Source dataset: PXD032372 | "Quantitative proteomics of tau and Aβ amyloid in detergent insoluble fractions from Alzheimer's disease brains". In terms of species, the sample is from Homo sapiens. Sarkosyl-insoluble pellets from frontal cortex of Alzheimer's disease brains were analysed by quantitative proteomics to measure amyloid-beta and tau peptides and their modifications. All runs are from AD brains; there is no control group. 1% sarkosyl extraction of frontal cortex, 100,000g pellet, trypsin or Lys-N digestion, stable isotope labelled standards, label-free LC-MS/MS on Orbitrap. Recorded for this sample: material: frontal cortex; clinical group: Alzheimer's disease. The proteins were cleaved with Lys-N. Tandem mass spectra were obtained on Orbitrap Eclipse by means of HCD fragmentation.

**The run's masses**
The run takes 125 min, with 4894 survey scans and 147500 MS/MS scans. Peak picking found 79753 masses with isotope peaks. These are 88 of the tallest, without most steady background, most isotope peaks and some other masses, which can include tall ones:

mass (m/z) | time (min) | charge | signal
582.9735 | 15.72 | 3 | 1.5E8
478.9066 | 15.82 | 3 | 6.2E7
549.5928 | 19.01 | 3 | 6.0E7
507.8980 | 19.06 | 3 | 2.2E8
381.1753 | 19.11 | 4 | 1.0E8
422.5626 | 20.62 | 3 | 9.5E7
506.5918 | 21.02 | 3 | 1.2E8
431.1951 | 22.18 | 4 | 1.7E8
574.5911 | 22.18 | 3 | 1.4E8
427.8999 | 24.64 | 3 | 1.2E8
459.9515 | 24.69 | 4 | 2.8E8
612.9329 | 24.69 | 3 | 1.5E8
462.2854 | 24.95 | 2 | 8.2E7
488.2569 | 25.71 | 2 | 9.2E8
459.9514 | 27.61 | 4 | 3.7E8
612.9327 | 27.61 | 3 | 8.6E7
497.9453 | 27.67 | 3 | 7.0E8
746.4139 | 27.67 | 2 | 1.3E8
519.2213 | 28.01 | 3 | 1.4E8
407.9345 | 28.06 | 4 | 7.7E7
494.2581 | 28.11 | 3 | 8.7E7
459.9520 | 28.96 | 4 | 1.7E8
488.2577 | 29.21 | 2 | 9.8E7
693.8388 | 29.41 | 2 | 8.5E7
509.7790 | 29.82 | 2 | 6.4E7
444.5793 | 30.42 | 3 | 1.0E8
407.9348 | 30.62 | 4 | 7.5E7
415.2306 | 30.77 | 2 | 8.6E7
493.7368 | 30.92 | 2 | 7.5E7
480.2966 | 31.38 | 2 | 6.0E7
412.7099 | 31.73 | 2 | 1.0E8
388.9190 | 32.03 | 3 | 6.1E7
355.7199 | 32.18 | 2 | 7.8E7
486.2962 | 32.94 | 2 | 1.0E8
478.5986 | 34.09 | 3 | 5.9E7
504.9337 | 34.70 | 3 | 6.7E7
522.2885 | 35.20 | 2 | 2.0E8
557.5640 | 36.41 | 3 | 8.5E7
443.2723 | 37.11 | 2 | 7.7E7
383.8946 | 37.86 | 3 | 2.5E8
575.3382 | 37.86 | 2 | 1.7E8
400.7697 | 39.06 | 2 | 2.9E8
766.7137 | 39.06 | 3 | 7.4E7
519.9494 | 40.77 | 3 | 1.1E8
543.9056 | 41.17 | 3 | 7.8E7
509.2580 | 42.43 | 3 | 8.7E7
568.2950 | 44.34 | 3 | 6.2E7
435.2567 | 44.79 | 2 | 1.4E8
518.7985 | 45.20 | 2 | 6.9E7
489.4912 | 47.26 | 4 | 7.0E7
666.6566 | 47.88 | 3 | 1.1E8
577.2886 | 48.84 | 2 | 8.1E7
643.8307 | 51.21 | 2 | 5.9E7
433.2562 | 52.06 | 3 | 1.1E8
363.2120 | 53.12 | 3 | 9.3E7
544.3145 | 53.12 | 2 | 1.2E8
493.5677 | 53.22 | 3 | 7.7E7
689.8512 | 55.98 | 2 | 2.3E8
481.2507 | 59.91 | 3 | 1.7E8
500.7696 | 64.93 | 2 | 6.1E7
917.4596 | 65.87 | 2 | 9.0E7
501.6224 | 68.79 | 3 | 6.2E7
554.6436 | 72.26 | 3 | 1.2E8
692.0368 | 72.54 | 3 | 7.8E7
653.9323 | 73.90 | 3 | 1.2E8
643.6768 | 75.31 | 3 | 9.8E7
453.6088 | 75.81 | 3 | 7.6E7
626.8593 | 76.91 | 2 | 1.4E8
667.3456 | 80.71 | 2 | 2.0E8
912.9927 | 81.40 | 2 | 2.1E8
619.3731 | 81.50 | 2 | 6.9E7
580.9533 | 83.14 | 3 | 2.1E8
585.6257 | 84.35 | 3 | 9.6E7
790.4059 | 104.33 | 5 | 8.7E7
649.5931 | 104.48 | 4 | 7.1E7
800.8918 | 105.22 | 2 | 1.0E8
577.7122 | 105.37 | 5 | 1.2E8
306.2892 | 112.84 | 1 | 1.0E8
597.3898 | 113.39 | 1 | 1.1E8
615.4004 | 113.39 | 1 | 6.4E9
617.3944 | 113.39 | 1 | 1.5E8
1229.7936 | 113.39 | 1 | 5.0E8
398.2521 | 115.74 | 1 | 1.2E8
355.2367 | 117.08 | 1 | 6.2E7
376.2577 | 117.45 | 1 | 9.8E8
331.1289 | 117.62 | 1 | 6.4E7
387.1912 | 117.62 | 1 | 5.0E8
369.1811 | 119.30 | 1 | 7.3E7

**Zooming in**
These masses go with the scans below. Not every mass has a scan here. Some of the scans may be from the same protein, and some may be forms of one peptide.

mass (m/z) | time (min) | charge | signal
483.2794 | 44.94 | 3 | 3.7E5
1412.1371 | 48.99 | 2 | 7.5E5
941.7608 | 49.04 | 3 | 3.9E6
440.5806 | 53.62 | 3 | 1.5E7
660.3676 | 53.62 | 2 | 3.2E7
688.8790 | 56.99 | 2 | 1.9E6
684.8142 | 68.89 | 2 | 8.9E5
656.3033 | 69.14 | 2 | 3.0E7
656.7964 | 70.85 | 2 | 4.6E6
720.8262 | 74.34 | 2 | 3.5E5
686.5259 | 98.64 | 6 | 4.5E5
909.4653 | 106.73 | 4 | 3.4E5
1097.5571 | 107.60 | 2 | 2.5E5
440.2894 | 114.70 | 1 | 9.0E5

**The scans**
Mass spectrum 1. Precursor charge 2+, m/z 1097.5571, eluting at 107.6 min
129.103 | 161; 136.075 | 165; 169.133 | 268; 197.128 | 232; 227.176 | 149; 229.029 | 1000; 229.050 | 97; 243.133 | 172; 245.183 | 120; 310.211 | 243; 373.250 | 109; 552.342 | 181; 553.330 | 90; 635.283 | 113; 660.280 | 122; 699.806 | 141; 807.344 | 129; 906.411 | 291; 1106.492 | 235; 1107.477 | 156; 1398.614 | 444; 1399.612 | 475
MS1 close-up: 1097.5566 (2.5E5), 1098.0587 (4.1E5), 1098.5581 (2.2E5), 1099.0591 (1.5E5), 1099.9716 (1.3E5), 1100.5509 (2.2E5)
Sequence: KQC[Carbamidomethyl]DQFVAEYEPVLIEIL
Conf.: 90%
Runners-up: none
Source protein: Prosaposin (PSAP, P07602)
Marked peaks:
1399.612  b_11 isotope
1398.614  b_11
906.411  b_7
310.211  internal PVL
1106.492  b_9
552.342  internal PVLIE
136.075  immonium Y
227.176  y_2-18
699.806  b_11^2+
807.344  b_6
660.280  b_5
245.183  y_2
635.283  b_10^2+

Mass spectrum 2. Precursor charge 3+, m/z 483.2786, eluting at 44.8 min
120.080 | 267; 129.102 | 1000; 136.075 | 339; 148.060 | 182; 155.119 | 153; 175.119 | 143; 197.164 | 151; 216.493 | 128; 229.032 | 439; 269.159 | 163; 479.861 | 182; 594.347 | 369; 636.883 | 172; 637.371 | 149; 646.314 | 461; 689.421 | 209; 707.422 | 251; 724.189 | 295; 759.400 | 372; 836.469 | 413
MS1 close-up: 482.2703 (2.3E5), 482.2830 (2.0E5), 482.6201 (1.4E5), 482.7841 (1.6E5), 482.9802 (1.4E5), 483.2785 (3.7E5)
Sequence: KKLVGYLDRNLE
Conf.: 90%
Runners-up: none
Source protein: Prosaposin (PSAP, P07602)
Marked peaks:
129.102  b_2^2+
646.314  y_5
759.400  y_6
594.347  b_10^2+
136.075  immonium Y
148.060  y_1

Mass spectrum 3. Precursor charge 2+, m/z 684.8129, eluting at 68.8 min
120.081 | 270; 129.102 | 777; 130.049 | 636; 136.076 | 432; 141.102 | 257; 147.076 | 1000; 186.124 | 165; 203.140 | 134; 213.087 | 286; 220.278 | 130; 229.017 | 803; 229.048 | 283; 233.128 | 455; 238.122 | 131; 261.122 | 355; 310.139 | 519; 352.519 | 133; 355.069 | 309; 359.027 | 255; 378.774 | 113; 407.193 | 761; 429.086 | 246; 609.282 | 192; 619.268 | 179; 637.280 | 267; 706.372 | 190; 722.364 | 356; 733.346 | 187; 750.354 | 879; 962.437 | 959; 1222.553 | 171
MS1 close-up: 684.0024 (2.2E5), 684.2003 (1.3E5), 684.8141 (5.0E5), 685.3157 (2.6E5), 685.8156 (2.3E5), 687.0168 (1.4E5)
Sequence: K[Carbamidomethyl]GC[Carbamidomethyl]SFLPDPYQ
Conf.: 30%
Runners-up: [Carbamidomethyl]-KGC[Carbamidomethyl]SFLPDPYQ (confidence 30%)
Source protein: Prosaposin (PSAP, P07602), if the peptide is right
Marked peaks (top candidate):
147.076  y_1
962.437  b_8
750.354  b_6
407.193  y_3
130.049  y_1-17
310.139  y_2
233.128  internal PY-28
136.076  immonium Y
722.364  a_6
261.122  internal PY
213.087  internal PD
120.081  immonium F
637.280  b_5
609.282  a_5
619.268  y_5
1222.553  b_10

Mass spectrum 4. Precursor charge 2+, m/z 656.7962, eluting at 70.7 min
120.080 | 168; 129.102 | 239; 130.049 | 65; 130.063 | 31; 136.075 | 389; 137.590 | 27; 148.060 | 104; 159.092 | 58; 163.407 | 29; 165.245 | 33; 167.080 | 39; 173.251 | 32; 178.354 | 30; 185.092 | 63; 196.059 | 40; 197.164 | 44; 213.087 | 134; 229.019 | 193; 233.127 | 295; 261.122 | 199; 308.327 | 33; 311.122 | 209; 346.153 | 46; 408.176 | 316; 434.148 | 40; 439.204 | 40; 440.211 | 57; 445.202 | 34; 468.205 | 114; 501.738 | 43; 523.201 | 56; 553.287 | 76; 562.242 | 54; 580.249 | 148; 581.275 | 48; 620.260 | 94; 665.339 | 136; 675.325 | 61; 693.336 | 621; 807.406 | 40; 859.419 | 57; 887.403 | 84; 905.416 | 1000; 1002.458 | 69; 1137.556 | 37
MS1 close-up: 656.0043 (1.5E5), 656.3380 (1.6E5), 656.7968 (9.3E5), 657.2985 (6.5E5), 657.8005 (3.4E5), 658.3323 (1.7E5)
Sequence: KGC[Carbamidomethyl]SFLPDPYQ[Deamidated]
Conf.: 99%
Runners-up: none
Source protein: Prosaposin (PSAP, P07602)
Marked peaks:
905.416  b_8
693.336  b_6
136.075  immonium Y
408.176  y_3
233.127  internal PY-28
311.122  y_2
261.122  internal PY
120.080  immonium F
580.249  b_5
665.339  a_6
213.087  internal PD
148.060  y_1
620.260  y_5
887.403  b_8-18
130.049  y_1-18
185.092  internal PD-28
675.325  b_6-18
523.201  y_4
562.242  b_5-18
346.153  b_3
501.738  b_9^2+

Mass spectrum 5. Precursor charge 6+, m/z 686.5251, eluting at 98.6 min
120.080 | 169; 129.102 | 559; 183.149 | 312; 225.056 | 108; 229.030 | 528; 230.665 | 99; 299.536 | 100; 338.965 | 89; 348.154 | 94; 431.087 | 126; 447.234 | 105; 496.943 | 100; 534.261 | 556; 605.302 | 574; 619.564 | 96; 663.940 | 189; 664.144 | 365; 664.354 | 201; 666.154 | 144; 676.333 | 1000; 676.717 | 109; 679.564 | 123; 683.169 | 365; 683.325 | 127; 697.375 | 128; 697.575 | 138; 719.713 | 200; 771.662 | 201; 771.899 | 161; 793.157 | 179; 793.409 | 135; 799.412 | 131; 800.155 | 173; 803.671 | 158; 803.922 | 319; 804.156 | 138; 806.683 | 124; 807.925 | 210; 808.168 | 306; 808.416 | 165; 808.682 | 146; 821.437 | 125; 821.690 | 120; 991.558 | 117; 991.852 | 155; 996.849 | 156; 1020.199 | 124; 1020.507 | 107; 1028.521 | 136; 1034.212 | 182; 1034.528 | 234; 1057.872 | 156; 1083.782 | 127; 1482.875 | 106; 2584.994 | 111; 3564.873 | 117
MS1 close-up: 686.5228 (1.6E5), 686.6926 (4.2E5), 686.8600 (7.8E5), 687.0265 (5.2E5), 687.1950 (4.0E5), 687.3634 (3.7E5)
Sequence: no peptide assigned

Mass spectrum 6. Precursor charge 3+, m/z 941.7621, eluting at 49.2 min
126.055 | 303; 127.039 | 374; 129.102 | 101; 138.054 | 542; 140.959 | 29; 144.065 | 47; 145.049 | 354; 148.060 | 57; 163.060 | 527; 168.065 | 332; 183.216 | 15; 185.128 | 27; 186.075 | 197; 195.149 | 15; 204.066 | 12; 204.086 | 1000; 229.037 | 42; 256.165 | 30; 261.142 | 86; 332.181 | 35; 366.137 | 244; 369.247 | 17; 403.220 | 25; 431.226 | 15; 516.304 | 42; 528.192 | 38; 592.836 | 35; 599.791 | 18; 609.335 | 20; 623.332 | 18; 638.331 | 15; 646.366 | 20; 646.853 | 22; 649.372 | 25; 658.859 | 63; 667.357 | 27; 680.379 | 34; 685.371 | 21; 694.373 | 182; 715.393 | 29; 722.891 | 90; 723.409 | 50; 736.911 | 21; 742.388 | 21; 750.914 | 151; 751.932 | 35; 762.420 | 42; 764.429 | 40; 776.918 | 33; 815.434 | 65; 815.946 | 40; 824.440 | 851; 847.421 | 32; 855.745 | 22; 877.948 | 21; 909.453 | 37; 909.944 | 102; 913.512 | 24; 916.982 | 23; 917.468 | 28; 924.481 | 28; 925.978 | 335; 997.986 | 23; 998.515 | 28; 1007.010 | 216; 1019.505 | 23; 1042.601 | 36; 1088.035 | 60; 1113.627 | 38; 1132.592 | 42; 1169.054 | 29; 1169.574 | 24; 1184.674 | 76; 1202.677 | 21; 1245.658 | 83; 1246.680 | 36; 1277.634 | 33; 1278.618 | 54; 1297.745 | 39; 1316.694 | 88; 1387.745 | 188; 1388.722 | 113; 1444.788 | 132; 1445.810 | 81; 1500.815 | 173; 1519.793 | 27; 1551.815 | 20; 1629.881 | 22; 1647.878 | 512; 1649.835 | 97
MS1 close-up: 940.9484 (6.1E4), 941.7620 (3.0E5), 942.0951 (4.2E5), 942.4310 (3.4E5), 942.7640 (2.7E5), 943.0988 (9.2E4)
Sequence: KN[Glycan:HexNAc2Hex6]STKQEILAALE
Conf.: 90%
Runners-up: none
Source protein: Prosaposin (PSAP, P07602)
Marked peaks:
204.086  ox HexNAc
824.440  Y1^2+
138.054  ox HexNAc fragment
1647.878  Y1
925.978  Y2^2+
168.065  ox HexNAc-2H2O
366.137  ox HexHexNAc
1007.010  Y3^2+
186.075  ox HexNAc-H2O
1444.788  Y0
722.891  Y0^2+
1316.694  y_12
261.142  y_2
1184.674  b_11
658.859  y_12^2+
1088.035  Y4^2+
148.060  y_1
144.065  ox HexNAc fragment
516.304  y_5
1297.745  b_12
528.192  ox Hex2HexNAc
1113.627  b_10
1042.601  b_9
332.181  y_3
592.836  b_11^2+
256.165  internal LAA
1169.054  Y5^2+
185.128  internal LA
403.220  y_4
649.372  b_12^2+
1202.677  y_11
369.247  internal ILAA
431.226  b_4

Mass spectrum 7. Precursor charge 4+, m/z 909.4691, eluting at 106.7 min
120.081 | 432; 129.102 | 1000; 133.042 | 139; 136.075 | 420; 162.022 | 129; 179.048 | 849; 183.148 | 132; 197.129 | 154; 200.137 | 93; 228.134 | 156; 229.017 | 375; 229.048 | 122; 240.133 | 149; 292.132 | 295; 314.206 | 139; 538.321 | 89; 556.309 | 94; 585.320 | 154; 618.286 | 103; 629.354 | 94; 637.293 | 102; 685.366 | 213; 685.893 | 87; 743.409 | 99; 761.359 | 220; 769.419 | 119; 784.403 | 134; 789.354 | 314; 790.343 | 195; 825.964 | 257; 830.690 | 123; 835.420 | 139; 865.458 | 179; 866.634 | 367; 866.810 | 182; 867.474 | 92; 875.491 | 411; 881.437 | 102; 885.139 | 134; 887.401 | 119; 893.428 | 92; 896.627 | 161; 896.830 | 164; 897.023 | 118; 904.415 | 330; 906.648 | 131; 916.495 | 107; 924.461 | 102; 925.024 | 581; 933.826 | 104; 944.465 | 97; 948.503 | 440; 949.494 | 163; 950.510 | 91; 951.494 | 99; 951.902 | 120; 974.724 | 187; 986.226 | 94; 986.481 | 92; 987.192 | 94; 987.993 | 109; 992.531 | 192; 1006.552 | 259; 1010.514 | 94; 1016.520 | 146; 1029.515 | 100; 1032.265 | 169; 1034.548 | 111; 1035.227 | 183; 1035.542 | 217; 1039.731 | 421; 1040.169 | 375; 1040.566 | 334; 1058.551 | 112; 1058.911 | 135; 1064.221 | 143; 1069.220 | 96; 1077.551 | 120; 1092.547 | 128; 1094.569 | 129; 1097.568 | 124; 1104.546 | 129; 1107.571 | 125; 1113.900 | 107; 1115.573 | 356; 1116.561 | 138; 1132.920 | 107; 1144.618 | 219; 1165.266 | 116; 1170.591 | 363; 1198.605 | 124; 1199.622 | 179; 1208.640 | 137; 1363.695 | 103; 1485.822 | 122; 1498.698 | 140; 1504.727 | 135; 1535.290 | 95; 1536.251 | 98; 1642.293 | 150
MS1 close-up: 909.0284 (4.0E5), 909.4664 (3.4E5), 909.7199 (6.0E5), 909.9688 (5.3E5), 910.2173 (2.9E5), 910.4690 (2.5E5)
Sequence: KEIVDSYLPVILDIIKGEM[Oxidation]SRPGEVC[Carbamidomethyl]SALNLC[Carbamidomethyl]
Conf.: 85%
Runners-up: none
Source protein: Prosaposin (PSAP, P07602)
Marked peaks:
179.048  y_1
948.503  b_8
136.075  immonium Y
292.132  y_2
1144.618  b_10
585.320  b_5
240.133  b_2-18
835.420  b_7
133.042  immonium C(cam)
1208.640  b_21^2+
1485.822  b_13
743.409  b_13^2+
629.354  b_11^2+
685.893  b_12^2+

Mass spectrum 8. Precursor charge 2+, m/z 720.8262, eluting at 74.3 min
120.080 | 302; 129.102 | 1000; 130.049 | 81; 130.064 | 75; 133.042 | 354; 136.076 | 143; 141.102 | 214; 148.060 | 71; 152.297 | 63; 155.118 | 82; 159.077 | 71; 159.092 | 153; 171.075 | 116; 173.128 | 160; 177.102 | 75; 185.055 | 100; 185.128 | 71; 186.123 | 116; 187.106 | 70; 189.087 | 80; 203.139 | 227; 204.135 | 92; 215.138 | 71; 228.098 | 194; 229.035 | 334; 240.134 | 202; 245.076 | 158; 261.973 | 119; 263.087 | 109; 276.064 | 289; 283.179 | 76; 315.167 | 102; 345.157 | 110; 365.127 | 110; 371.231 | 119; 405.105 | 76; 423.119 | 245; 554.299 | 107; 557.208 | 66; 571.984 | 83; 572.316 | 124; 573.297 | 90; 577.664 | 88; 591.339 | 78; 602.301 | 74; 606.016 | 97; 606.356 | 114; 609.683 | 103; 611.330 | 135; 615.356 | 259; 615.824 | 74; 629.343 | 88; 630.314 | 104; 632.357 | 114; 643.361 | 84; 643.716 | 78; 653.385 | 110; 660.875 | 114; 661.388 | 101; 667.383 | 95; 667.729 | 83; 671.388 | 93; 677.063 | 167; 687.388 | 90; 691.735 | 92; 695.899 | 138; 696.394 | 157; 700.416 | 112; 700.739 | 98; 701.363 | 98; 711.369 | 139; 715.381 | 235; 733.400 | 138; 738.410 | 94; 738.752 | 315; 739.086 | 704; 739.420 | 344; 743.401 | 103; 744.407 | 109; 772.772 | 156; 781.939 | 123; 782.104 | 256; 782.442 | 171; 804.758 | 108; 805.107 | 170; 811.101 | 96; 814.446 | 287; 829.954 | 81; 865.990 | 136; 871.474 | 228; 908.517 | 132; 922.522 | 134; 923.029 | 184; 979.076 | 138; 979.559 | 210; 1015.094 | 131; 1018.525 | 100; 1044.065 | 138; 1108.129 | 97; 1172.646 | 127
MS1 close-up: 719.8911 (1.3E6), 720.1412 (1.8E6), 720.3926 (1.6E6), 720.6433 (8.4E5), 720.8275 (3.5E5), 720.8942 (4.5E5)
Sequence: KEIC[Carbamidomethyl]ALVGFC[Carbamidomethyl]DE
Conf.: 99%
Runners-up: none
Source protein: Prosaposin (PSAP, P07602)
Marked peaks:
133.042  immonium C(cam)
120.080  immonium F
814.446  b_7
423.119  y_3
715.381  b_6
871.474  b_8
240.134  b_2-18
245.076  y_2-18
371.231  b_3
263.087  y_2
1018.525  b_9
687.388  a_6
130.049  y_1-18
405.105  y_3-18
602.301  b_5
148.060  y_1

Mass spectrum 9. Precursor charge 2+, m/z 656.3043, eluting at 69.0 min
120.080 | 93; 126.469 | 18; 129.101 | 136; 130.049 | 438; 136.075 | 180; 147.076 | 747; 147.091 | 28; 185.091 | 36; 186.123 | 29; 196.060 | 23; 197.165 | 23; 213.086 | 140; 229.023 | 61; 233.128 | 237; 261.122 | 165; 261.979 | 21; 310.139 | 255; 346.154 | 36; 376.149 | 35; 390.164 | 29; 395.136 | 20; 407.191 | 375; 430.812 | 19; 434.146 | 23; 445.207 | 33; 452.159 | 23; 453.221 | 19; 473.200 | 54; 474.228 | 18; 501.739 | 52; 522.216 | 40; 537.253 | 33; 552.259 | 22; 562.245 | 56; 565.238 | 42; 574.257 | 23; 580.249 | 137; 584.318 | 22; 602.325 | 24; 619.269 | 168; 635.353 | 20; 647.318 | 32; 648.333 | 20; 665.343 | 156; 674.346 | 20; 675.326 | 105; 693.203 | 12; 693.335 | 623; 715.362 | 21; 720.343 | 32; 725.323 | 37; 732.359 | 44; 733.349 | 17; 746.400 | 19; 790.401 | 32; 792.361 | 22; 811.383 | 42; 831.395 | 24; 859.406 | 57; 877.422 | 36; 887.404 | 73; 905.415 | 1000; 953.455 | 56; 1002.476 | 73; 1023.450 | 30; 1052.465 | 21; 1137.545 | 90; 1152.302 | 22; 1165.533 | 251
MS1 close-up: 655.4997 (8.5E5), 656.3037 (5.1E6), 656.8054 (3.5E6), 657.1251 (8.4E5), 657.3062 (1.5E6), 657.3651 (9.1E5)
Relative to scan 4, the neutral mass is about 0.98 Da lighter. Shared peaks include scan 4's b_3, b_5, b_6, b_8 and b_9^2+. Shifted by that mass: that scan's y_1 to 147.076, y_2 to 310.139, y_3 to 407.191, y_4 to 522.216, y_5 to 619.269.
Sequence: KGC[Carbamidomethyl]SFLPDPYQ
Conf.: 99%
Runners-up: none
Source protein: Prosaposin (PSAP, P07602)
Marked peaks:
905.415  b_8
147.076  y_1
693.335  b_6
130.049  y_1-17
407.191  y_3
310.139  y_2
1165.533  b_10
233.128  internal PY-28
136.075  immonium Y
619.269  y_5
261.122  internal PY
665.343  a_6
213.086  internal PD
580.249  b_5
675.326  b_6-18
120.080  immonium F
1002.476  b_9
887.404  b_8-18
562.245  b_5-18
473.200  internal PDPY
501.739  b_9^2+
732.359  y_6
522.216  y_4
185.091  internal PD-28
346.154  b_3
877.422  a_8
376.149  internal DPY
790.401  b_7
390.164  y_3-17
186.123  b_2
452.159  internal GC[Carbamidomethyl]SF
574.257  b_10-18^2+
552.259  a_5
395.136  internal C[Carbamidomethyl]SF

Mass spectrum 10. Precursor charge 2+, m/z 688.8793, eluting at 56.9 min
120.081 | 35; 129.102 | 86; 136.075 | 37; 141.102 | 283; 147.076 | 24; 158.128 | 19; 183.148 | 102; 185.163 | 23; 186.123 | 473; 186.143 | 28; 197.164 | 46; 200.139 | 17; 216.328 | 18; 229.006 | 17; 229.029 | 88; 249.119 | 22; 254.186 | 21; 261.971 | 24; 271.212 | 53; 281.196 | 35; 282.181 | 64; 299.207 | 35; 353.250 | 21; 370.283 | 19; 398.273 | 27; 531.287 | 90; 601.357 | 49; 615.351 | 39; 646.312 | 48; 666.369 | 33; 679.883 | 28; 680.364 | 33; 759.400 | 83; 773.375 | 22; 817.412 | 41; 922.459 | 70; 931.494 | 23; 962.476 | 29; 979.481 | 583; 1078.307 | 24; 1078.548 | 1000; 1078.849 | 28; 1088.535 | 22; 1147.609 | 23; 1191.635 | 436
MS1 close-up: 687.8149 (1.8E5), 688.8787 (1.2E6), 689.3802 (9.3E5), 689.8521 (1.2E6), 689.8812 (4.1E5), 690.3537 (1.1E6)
Sequence: [Carbamidomethyl]-KLVGYLDRNLE
Conf.: 55%
Runners-up: K[Carbamidomethyl]LVGYLDRNLE (confidence 30%)
Source protein: Prosaposin (PSAP, P07602)
Marked peaks (top candidate):
1078.548  y_9
979.481  y_8
186.123  b_1
1191.635  y_10
531.287  y_4
759.400  y_6
922.459  y_7
282.181  b_2-17
271.212  a_2
646.312  y_5
615.351  b_10^2+
136.075  immonium Y
299.207  b_2
281.196  b_2-18
680.364  precursor-17^2+
398.273  b_3
370.283  a_3
158.128  a_1

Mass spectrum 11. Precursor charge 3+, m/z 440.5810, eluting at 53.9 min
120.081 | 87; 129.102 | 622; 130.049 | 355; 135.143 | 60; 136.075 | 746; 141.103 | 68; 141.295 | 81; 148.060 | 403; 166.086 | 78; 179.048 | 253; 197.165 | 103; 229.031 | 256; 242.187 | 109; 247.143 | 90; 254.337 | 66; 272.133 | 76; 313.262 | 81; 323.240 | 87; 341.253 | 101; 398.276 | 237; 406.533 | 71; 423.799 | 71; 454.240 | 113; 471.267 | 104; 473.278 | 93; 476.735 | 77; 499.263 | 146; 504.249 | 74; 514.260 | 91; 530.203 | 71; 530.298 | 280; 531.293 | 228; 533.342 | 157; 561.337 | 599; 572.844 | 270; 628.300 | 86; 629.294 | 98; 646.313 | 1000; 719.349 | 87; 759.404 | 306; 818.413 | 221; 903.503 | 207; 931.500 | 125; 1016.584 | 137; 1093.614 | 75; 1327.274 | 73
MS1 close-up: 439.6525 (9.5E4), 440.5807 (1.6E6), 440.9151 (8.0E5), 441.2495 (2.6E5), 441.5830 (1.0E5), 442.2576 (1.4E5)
Compared with scan 2, this peptide measures about 128.09 Da lighter. Shared peaks include that scan's y_1, y_5 and y_6. Moved by the same mass, divided by the ion's charge: that scan's b_10^2+ to 530.298 (b_9^2+ here).
Sequence: KLVGYLDRNLE
Conf.: 99%
Runners-up: none
Source protein: Prosaposin (PSAP, P07602)
Marked peaks:
646.313  y_5
136.075  immonium Y
561.337  b_5
148.060  y_1
130.049  y_1-18
759.404  y_6
530.298  b_9^2+
398.276  b_4
533.342  a_5
499.263  internal LDRN
242.187  b_2
341.253  b_3
473.278  b_8^2+
514.260  y_4-17
323.240  b_3-18
628.300  y_5-18
313.262  a_3
272.133  internal DR

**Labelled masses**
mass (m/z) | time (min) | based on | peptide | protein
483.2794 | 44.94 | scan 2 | KKLVGYLDRNLE | PSAP
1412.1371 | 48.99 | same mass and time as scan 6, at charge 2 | KN[Glycan:HexNAc2Hex6]STKQEILAALE | PSAP
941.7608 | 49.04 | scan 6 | KN[Glycan:HexNAc2Hex6]STKQEILAALE | PSAP
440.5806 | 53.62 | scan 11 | KLVGYLDRNLE | PSAP
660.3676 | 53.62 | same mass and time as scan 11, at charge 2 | KLVGYLDRNLE | PSAP
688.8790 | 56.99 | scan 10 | [Carbamidomethyl]-KLVGYLDRNLE (site uncertain) | PSAP
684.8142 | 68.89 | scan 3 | K[Carbamidomethyl]GC[Carbamidomethyl]SFLPDPYQ (only a guess) | PSAP, if the peptide is right
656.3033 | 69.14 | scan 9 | KGC[Carbamidomethyl]SFLPDPYQ | PSAP
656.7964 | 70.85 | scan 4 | KGC[Carbamidomethyl]SFLPDPYQ[Deamidated] | PSAP
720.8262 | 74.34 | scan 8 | KEIC[Carbamidomethyl]ALVGFC[Carbamidomethyl]DE | PSAP
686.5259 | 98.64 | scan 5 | unlabelled | -
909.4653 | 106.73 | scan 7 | KEIVDSYLPVILDIIKGEM[Oxidation]SRPGEVC[Carbamidomethyl]SALNLC[Carbamidomethyl] | PSAP
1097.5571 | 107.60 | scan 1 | KQC[Carbamidomethyl]DQFVAEYEPVLIEIL | PSAP
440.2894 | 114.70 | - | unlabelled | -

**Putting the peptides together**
- Scans 1, 2, 4, 6, 7, 8, 9, 10 and 11: 7 peptides of Prosaposin (PSAP, P07602). These scans cover residues 107-138, 262-273 and 413-466 of its 524 residues. Scan 3 may belong here too.